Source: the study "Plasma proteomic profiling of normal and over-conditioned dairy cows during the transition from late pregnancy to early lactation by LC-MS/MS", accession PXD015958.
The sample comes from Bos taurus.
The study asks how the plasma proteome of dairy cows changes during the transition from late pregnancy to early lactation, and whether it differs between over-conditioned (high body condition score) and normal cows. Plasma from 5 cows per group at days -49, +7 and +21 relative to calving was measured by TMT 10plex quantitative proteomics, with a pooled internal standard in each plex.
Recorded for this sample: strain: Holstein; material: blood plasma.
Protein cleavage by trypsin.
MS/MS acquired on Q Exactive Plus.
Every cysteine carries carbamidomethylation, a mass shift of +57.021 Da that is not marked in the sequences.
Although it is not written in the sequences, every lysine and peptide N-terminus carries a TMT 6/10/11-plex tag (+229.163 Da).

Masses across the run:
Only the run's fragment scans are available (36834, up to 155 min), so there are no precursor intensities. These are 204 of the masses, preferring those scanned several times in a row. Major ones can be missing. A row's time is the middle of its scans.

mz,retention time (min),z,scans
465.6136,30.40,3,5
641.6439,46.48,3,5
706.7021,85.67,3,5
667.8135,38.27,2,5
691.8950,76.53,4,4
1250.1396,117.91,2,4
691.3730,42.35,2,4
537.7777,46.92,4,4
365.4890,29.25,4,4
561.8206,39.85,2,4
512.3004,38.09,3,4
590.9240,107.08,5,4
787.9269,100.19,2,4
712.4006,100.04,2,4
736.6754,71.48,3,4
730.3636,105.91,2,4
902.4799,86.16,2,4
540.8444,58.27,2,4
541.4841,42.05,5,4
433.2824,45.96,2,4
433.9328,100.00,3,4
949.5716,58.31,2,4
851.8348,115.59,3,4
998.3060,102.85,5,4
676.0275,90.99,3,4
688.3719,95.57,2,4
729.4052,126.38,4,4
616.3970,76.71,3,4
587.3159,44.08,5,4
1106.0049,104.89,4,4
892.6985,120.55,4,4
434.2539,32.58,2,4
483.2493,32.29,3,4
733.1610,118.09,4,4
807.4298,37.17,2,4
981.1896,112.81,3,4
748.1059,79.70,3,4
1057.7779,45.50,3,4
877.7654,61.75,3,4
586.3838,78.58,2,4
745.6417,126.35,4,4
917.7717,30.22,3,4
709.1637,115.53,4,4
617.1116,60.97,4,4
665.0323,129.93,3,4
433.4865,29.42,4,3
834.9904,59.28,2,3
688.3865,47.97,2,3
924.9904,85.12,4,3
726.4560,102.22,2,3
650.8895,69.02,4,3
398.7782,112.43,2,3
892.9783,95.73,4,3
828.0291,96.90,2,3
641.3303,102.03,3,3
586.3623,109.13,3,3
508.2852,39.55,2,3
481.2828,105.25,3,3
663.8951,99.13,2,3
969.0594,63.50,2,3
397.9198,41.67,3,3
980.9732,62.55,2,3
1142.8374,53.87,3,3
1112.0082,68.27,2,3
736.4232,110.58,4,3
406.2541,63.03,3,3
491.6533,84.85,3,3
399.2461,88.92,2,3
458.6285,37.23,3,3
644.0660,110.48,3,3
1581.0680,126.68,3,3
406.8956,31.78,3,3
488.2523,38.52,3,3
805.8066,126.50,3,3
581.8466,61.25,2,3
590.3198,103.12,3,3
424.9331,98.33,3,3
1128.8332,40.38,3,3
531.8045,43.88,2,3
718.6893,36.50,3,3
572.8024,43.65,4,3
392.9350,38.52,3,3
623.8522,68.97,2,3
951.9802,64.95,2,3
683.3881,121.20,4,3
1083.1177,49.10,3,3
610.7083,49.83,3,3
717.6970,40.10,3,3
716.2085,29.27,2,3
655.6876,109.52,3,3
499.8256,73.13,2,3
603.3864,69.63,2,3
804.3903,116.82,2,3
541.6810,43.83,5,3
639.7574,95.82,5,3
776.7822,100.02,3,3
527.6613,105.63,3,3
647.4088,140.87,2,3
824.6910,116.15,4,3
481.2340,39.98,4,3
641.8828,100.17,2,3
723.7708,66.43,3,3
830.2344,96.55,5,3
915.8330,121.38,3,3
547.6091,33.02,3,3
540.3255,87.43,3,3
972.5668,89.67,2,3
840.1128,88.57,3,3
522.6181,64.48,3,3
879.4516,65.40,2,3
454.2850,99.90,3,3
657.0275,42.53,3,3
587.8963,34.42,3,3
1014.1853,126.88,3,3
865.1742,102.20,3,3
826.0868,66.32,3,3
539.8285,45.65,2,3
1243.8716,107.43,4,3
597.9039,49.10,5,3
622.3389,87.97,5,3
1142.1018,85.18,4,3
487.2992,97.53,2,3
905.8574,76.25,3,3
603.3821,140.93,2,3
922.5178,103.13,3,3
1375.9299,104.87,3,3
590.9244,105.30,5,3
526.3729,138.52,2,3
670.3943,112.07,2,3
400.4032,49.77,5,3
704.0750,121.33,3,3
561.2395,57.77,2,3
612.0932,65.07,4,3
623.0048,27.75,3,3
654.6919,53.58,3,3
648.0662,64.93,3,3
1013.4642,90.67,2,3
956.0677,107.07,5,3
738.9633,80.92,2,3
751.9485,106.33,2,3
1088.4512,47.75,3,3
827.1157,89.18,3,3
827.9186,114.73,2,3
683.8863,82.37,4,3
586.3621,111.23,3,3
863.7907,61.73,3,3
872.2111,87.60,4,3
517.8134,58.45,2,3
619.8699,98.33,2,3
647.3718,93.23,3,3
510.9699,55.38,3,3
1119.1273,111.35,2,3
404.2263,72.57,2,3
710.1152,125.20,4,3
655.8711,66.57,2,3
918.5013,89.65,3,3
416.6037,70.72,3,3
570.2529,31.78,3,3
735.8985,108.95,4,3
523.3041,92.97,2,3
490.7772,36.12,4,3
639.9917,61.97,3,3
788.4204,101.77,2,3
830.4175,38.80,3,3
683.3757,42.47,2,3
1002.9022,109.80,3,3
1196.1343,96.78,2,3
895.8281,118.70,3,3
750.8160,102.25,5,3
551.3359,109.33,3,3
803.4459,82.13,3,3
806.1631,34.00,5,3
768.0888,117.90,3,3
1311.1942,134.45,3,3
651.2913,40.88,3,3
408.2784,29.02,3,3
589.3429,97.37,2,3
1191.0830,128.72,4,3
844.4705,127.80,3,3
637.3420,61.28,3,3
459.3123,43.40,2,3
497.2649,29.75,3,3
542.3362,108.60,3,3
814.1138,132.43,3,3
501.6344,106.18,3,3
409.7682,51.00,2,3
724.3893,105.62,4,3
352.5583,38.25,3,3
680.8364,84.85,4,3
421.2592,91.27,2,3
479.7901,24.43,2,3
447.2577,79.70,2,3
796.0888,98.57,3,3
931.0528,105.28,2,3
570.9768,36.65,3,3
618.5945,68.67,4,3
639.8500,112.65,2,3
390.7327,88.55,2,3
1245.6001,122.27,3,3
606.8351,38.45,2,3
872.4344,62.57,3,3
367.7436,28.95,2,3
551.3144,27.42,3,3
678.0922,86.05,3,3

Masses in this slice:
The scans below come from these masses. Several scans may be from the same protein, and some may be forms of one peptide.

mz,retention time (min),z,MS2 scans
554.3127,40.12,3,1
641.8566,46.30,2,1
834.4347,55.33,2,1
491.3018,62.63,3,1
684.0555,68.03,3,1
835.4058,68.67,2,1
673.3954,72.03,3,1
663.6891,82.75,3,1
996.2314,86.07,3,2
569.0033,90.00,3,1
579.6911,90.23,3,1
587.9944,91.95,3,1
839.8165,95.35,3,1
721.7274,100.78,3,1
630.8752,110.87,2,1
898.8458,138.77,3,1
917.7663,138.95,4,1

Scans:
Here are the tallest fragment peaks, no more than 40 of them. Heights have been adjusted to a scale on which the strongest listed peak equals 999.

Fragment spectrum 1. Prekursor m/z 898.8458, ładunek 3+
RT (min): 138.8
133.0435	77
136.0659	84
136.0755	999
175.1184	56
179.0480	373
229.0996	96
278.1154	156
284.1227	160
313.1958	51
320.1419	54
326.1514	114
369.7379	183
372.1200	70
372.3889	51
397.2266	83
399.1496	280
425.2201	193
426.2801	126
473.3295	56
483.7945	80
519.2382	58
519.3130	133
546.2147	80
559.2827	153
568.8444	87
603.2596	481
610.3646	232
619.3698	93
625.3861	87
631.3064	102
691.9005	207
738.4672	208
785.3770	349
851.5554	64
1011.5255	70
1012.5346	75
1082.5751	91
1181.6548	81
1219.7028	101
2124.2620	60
What each peak is: 175.1184 -> y1, 559.2827 -> y5, 785.3770 -> y7, 1082.5751 -> y10, 1181.6548 -> y11, 625.3861 -> b4, 738.4672 -> b5, 851.5554 -> b6, 136.0755 -> Y immonium
Possible sequences:
  ANPLLIDAVTYLVALIPEPSAER | 0.90

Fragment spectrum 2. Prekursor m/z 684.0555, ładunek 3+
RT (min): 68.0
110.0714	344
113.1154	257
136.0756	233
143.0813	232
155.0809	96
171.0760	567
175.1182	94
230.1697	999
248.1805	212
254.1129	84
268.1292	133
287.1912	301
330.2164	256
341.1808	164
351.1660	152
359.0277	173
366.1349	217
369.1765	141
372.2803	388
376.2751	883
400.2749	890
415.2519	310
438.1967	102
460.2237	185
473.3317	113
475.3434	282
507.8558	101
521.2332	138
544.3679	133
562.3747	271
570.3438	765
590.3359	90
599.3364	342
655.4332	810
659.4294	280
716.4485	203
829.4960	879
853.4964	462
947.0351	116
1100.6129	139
What each peak is: 376.2751 -> y1, 475.3434 -> y2, 562.3747 -> y3, 659.4294 -> y4, 330.2164 -> y4^2, 716.4485 -> y5, 829.4960 -> y6, 415.2519 -> y6^2, 1100.6129 -> y9, 599.3364 -> y10^2, 287.1912 -> b1, 400.2749 -> b2, 570.3438 -> b4, 853.4964 -> b7, 544.3679 -> y3-H2O, 590.3359 -> y10-H2O^2, 372.2803 -> a2, 143.0813 -> int P[Oxidation]G-CO, 155.0809 -> int GP, 171.0760 -> int P[Oxidation]G, 268.1292 -> int P[Oxidation]GP, 341.1808 -> int GLP[Oxidation]G, 369.1765 -> int PP[Oxidation]GT, 438.1967 -> int P[Oxidation]GPP[Oxidation]G, 230.1697 -> whole tag
Possible sequences:
  GIP[Oxidation]GLP[Oxidation]GPP[Oxidation]GTP[Oxidation]GPSVK | 0.70

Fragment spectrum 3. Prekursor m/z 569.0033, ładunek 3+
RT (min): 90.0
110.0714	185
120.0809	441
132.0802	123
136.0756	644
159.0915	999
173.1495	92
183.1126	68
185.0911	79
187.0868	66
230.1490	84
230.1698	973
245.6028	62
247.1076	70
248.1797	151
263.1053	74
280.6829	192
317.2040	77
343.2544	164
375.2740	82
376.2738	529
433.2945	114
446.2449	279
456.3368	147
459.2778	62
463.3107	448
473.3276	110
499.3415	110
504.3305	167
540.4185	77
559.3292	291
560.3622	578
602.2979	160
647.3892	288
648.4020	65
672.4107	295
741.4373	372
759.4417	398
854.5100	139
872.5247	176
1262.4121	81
What each peak is: 376.2738 -> y1, 463.3107 -> y2, 560.3622 -> y3, 280.6829 -> y3^2, 647.3892 -> y4, 317.2040 -> b1, 446.2449 -> b2, 559.3292 -> b3, 672.4107 -> b4, 759.4417 -> b5, 872.5247 -> b6, 741.4373 -> b5-H2O, 854.5100 -> b6-H2O, 185.0911 -> int SP, 159.0915 -> W immonium, 230.1698 -> whole tag
Possible sequences:
  SEILSLWSPSK | 0.99

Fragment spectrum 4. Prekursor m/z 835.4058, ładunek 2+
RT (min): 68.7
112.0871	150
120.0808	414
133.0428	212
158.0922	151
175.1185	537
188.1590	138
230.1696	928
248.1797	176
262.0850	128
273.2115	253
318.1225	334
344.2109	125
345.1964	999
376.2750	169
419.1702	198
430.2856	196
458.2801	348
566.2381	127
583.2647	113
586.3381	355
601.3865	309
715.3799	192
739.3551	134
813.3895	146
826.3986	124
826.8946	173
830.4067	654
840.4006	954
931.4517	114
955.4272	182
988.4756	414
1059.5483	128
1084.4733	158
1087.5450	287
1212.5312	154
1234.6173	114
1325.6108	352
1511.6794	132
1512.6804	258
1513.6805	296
What each peak is: 175.1185 -> y1, 583.2647 -> y4, 739.3551 -> y6, 840.4006 -> y7, 955.4272 -> y8, 1084.4733 -> y9, 1212.5312 -> y10, 1325.6108 -> y11, 345.1964 -> b1, 458.2801 -> b2, 586.3381 -> b3, 715.3799 -> b4, 830.4067 -> b5, 931.4517 -> b6, 988.4756 -> b7, 1087.5450 -> b8, 1234.6173 -> b9, 158.0922 -> y1-NH3, 318.1225 -> y2-NH3, 419.1702 -> y3-NH3, 566.2381 -> y4-NH3, 430.2856 -> a2, 1059.5483 -> a8, 826.3986 -> precursor-H2O^2, 826.8946 -> precursor-NH3^2, 262.0850 -> int TC, 112.0871 -> R-NH3 immonium, 120.0808 -> F immonium, 133.0428 -> C(cam) immonium, 230.1696 -> whole tag
Possible sequences:
  DLQEDTGVFTCR | 0.99

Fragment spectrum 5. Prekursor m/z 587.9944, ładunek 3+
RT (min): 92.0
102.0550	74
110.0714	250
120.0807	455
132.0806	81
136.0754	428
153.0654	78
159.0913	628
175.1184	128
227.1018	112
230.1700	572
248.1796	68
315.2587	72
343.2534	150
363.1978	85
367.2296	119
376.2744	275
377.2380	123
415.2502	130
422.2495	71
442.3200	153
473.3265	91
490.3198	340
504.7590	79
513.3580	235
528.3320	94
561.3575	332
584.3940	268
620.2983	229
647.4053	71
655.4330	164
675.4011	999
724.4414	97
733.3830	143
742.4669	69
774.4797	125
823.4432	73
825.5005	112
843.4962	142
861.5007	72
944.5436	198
What each peak is: 175.1184 -> y1, 363.1978 -> y3, 620.2983 -> y5, 733.3830 -> y6, 343.2534 -> b1, 442.3200 -> b2, 513.3580 -> b3, 584.3940 -> b4, 655.4330 -> b5, 742.4669 -> b6, 825.5005 -> b7-H2O, 315.2587 -> a1, 102.0550 -> E immonium, 159.0913 -> W immonium, 230.1700 -> whole tag
Possible sequences:
  LVAAASTWLQETSR | 0.99

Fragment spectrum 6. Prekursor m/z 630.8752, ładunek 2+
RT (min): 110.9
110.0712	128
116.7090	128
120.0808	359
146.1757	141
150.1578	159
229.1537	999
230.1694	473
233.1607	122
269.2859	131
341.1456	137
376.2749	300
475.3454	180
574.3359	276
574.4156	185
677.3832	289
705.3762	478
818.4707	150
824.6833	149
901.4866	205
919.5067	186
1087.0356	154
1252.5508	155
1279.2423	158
What each peak is: 229.1537 -> y2, 574.3359 -> b4, 705.3762 -> b5, 919.5067 -> b7, 677.3832 -> a5, 230.1694 -> whole tag
Possible sequences:
  SLSGMLTLPL | 0.99

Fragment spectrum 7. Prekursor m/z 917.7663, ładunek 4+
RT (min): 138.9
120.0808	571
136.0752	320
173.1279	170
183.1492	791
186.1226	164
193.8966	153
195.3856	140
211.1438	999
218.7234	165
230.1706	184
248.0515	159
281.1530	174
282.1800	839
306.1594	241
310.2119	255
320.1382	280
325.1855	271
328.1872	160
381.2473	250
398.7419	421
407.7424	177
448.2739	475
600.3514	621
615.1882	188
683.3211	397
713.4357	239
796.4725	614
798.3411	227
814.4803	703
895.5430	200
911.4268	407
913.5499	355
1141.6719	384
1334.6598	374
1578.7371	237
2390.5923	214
What each peak is: 306.1594 -> y2, 683.3211 -> y5, 798.3411 -> y6, 911.4268 -> y7, 1334.6598 -> y11, 600.3514 -> b4, 713.4357 -> b5, 814.4803 -> b6, 913.5499 -> b7, 1141.6719 -> b9, 796.4725 -> b6-H2O, 895.5430 -> b7-H2O, 183.1492 -> int PI-CO, 211.1438 -> int PI, 282.1800 -> int PIA, 310.2119 -> int VPL, 325.1855 -> int PIN, 328.1872 -> int VLD, 381.2473 -> int PIAV, 120.0808 -> F immonium, 230.1706 -> whole tag
Possible sequences:
  ALADLTVLDFPIAVPLVLNEPINVIDTFEMR | 0.90

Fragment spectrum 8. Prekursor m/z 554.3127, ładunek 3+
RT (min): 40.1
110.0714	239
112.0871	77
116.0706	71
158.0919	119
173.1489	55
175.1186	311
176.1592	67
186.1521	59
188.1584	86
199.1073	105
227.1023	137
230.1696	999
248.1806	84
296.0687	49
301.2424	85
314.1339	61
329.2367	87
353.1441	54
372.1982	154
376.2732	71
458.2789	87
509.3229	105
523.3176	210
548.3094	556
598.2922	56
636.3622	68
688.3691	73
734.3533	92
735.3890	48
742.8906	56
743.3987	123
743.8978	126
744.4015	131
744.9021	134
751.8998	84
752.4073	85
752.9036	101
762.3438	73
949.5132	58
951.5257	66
What each peak is: 175.1186 -> y1, 329.2367 -> b1, 458.2789 -> b2, 688.3691 -> b4, 523.3176 -> b5^2, 158.0919 -> y1-NH3, 598.2922 -> y5-H2O, 735.3890 -> b9-NH3^2, 301.2424 -> a1, 548.3094 -> precursor-H2O^3, 112.0871 -> R-NH3 immonium, 230.1696 -> whole tag
Possible sequences:
  VETEKP[Oxidation]EQAR | 0.45

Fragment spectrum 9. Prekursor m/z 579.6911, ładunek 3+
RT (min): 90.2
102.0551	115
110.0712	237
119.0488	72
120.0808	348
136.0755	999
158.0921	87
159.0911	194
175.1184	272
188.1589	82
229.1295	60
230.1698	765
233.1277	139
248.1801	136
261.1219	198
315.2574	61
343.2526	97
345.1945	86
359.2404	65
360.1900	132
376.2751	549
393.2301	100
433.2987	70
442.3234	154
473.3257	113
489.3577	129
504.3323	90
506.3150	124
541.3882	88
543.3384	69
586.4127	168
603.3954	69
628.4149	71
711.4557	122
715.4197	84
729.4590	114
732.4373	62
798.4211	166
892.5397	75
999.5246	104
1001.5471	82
What each peak is: 376.2751 -> y1, 489.3577 -> y2, 603.3954 -> y3, 732.4373 -> y4, 343.2526 -> b1, 442.3234 -> b2, 541.3882 -> b3, 628.4149 -> b4, 729.4590 -> b5, 892.5397 -> b6, 359.2404 -> y1-NH3, 715.4197 -> y4-NH3, 711.4557 -> b5-H2O, 315.2574 -> a1, 102.0551 -> E immonium, 136.0755 -> Y immonium, 230.1698 -> whole tag
Possible sequences:
  IVVSTYLENLK | 0.99

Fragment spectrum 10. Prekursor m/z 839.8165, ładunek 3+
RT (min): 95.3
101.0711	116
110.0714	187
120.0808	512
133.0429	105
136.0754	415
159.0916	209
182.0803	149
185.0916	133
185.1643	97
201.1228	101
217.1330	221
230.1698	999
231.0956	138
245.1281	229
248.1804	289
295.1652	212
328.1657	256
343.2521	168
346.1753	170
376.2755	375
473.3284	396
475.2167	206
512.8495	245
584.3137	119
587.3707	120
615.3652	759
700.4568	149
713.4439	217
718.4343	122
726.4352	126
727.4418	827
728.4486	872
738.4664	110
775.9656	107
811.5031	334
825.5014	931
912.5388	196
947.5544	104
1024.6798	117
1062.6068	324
What each peak is: 182.0803 -> y1, 295.1652 -> y2, 343.2521 -> b1, 615.3652 -> b4, 728.4486 -> b5, 825.5014 -> b6, 912.5388 -> b7, 727.4418 -> b10^2, 775.9656 -> b11^2, 947.5544 -> b14^2, 1062.6068 -> b16^2, 718.4343 -> b10-H2O^2, 587.3707 -> a4, 700.4568 -> a5, 185.0916 -> int PS, 217.1330 -> int PF-CO, 231.0956 -> int TE, 245.1281 -> int PF, 328.1657 -> int PFT-H2O, 346.1753 -> int PFT, 475.2167 -> int PFTE, 726.4352 -> int PSPSK, 738.4664 -> int PSKPV, 101.0711 -> Q immonium, 120.0808 -> F immonium, 136.0754 -> Y immonium, 230.1698 -> whole tag
Possible sequences:
  LSGQLPSPSKPVPFTEVLY | 0.99

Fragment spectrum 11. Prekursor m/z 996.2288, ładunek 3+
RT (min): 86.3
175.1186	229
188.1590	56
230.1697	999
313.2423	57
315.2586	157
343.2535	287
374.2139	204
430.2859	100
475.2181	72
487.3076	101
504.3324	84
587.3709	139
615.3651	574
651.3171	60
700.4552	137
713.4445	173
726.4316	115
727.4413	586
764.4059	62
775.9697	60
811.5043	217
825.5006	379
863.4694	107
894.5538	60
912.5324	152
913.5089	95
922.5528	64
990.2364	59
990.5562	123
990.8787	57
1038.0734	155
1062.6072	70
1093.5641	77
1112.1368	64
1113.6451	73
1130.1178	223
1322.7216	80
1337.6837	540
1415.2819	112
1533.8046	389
Against scan 10, the neutral mass is about 469.24 Da heavier. Shared peaks include that scan's b1, b4, b6, b7, b10^2, b11^2 and b16^2. Moved by the same mass: that scan's y1 to 651.3171 (y5 here), y2 to 764.4059 (y6 here).
What each peak is: 175.1186 -> y1, 374.2139 -> y3, 651.3171 -> y5, 764.4059 -> y6, 863.4694 -> y7, 1093.5641 -> y9, 1337.6837 -> y11, 1533.8046 -> y13, 1038.0734 -> y16^2, 1130.1178 -> y18^2, 1322.7216 -> y22^2, 343.2535 -> b1, 430.2859 -> b2, 487.3076 -> b3, 615.3651 -> b4, 825.5006 -> b6, 912.5324 -> b7, 727.4413 -> b10^2, 775.9697 -> b11^2, 1062.6072 -> b16^2, 1112.1368 -> b17^2, 315.2586 -> a1, 587.3709 -> a4, 990.5562 -> precursor-NH3^3, 475.2181 -> int PFTE, 726.4316 -> int PSPSK, 230.1697 -> whole tag
Possible sequences:
  LSGQLPSPSKPVPFTEVLYNAQR | 0.99

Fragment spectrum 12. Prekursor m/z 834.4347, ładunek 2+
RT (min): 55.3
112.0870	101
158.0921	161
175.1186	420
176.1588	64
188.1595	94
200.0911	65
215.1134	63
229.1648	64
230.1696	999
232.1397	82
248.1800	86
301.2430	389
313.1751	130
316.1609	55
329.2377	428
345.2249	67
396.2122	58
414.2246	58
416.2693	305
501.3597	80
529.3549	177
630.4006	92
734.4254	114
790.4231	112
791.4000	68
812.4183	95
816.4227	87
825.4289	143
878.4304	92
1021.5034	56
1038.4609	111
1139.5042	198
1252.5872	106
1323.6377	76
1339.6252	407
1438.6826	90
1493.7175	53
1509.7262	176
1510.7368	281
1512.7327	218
What each peak is: 175.1186 -> y1, 232.1397 -> y2, 345.2249 -> y3, 791.4000 -> y8, 878.4304 -> y9, 1038.4609 -> y10, 1139.5042 -> y11, 1252.5872 -> y12, 1339.6252 -> y13, 329.2377 -> b1, 416.2693 -> b2, 529.3549 -> b3, 630.4006 -> b4, 790.4231 -> b5, 1323.6377 -> b11, 158.0921 -> y1-NH3, 215.1134 -> y2-NH3, 301.2430 -> a1, 501.3597 -> a3, 825.4289 -> precursor-H2O^2, 112.0870 -> R-NH3 immonium, 230.1696 -> whole tag
Possible sequences:
  VSITCSGSSTNIGR | 0.75

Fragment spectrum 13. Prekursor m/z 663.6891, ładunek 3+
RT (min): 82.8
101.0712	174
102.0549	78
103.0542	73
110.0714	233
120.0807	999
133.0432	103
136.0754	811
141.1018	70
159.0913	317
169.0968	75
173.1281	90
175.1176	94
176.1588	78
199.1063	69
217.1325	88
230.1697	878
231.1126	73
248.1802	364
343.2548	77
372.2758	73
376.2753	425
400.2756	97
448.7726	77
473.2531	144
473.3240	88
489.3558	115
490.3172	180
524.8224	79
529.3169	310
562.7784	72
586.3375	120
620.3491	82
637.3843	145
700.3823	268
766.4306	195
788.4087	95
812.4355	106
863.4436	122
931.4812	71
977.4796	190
What each peak is: 376.2753 -> y1, 490.3172 -> y2, 637.3843 -> y3, 766.4306 -> y4, 473.2531 -> b2, 586.3375 -> b3, 700.3823 -> b4, 863.4436 -> b5, 977.4796 -> b6, 102.0549 -> E immonium, 120.0807 -> F immonium, 136.0754 -> Y immonium, 230.1697 -> whole tag
Possible sequences:
  ENLNYNFVEFNK | 0.99

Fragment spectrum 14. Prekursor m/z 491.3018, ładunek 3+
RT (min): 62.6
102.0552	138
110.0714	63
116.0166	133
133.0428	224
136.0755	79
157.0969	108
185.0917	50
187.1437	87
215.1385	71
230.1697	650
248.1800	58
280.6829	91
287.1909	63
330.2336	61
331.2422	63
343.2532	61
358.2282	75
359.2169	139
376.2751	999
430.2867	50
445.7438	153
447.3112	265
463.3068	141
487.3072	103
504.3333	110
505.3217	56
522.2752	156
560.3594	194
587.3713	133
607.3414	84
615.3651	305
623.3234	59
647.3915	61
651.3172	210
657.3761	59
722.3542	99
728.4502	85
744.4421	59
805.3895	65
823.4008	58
Against scan 10, this peptide measures about 1045.54 Da lighter. Recurring here: scan 10's b1, b4 and b5.
What each peak is: 376.2751 -> y1, 463.3068 -> y2, 560.3594 -> y3, 280.6829 -> y3^2, 647.3915 -> y4, 744.4421 -> y5, 343.2532 -> b1, 430.2867 -> b2, 487.3072 -> b3, 615.3651 -> b4, 728.4502 -> b5, 587.3713 -> a4, 230.1697 -> whole tag
Possible sequences:
  LSGQLPSPSK | 0.99

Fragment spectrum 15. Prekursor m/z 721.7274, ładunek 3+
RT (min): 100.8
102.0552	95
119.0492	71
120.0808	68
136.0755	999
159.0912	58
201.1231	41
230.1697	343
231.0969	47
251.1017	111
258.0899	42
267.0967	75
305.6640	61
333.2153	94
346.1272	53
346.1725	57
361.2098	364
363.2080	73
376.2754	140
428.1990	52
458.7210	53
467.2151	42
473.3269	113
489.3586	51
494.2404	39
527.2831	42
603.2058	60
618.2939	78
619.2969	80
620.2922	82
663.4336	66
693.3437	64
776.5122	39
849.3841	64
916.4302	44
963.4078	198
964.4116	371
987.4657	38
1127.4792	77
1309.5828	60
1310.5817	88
What each peak is: 376.2754 -> y1, 489.3586 -> y2, 663.4336 -> y4, 776.5122 -> y5, 916.4302 -> b6, 987.4657 -> b7, 102.0552 -> E immonium, 159.0912 -> W immonium, 230.1697 -> whole tag
Possible sequences:
  ANWEEGAASELLSSLK | 0.90

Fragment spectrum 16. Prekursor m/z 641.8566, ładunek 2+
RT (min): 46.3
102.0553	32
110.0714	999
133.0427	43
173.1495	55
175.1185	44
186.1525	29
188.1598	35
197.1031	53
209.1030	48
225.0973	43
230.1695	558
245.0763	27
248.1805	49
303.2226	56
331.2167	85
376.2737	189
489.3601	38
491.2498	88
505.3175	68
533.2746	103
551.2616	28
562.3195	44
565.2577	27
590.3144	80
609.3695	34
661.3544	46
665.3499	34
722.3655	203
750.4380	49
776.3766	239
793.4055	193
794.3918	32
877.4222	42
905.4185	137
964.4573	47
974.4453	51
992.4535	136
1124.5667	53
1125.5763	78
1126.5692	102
What each peak is: 376.2737 -> y1, 489.3601 -> y2, 750.4380 -> y4, 331.2167 -> b1, 533.2746 -> b3, 303.2226 -> a1, 133.0427 -> C(cam) immonium, 230.1695 -> whole tag
Possible sequences:
  TSDCTLK | 0.90

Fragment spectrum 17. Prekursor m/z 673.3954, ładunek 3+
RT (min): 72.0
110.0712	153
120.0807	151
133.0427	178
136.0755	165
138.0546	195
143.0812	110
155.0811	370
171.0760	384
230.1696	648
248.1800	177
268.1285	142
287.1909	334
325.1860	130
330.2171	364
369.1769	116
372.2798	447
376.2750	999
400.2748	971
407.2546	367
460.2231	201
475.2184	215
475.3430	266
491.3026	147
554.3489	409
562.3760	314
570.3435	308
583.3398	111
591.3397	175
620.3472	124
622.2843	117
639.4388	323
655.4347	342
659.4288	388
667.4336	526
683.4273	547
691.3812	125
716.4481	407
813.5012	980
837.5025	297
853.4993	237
What each peak is: 376.2750 -> y1, 475.3430 -> y2, 562.3760 -> y3, 659.4288 -> y4, 330.2171 -> y4^2, 716.4481 -> y5, 813.5012 -> y6, 407.2546 -> y6^2, 591.3397 -> y10^2, 287.1909 -> b1, 400.2748 -> b2, 554.3489 -> b4, 667.4336 -> b5, 837.5025 -> b7, 372.2798 -> a2, 639.4388 -> a5, 143.0812 -> int P[Oxidation]G-CO, 155.0811 -> int PG, 171.0760 -> int P[Oxidation]G, 268.1285 -> int P[Oxidation]GP, 369.1769 -> int PP[Oxidation]GT, 230.1696 -> whole tag
Possible sequences:
  GIPGLP[Oxidation]GPP[Oxidation]GTPGPSVK | 0.35
  GIP[Oxidation]GLPGPP[Oxidation]GTPGPSVK | 0.20
  GIP[Oxidation]GLP[Oxidation]GPPGTPGPSVK | 0.10
Too few site-determining ions to place the modification firmly.

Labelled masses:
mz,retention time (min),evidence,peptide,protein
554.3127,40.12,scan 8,VETEKP[Oxidation]EQAR (only a guess),"Protein HP-20 homolog (Q2KIT0), if the peptide is right"
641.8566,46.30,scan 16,TSDCTLK,APOB
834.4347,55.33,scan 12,VSITCSGSSTNIGR (uncertain),-
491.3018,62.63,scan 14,LSGQLPSPSK,Protein HP-20 homolog (Q2KIT0)
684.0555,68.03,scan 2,GIP[Oxidation]GLP[Oxidation]GPP[Oxidation]GTP[Oxidation]GPSVK (uncertain),"Protein HP-20 homolog (Q2KIT0), if the peptide is right"
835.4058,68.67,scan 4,DLQEDTGVFTCR,Protein HP-20 homolog (Q2KIT0)
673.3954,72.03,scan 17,GIPGLP[Oxidation]GPP[Oxidation]GTPGPSVK (only a guess),"Protein HP-20 homolog (Q2KIT0), if the peptide is right"
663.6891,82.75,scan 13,ENLNYNFVEFNK,APOB
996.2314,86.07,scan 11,LSGQLPSPSKPVPFTEVLYNAQR,Protein HP-20 homolog (Q2KIT0)
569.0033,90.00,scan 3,SEILSLWSPSK,APOB
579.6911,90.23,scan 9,IVVSTYLENLK,APOB
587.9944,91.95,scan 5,LVAAASTWLQETSR,APOB
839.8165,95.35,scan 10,LSGQLPSPSKPVPFTEVLY,Protein HP-20 homolog (Q2KIT0)
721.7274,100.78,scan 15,ANWEEGAASELLSSLK,APOB
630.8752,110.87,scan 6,SLSGMLTLPL,Protein HP-20 homolog (Q2KIT0)
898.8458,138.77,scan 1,ANPLLIDAVTYLVALIPEPSAER,APOB
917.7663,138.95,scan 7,ALADLTVLDFPIAVPLVLNEPINVIDTFEMR,APOB

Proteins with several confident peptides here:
- Scans 1, 3, 5, 7, 9, 13, 15 and 16: 8 peptides of Apolipoprotein B (APOB, E1BNR0). These scans cover residues 91-97, 400-422, 1132-1142, 1227-1240, 2010-2040, 2466-2476, 4049-4064 and 4352-4363 of its 4567 residues.
- Scans 4, 6, 10, 11 and 14: 5 peptides of Protein HP-20 homolog (Q2KIT0). These scans cover residues 75-109 and 151-160 of its 191 residues. Scans 2, 8 and 17 may belong here too.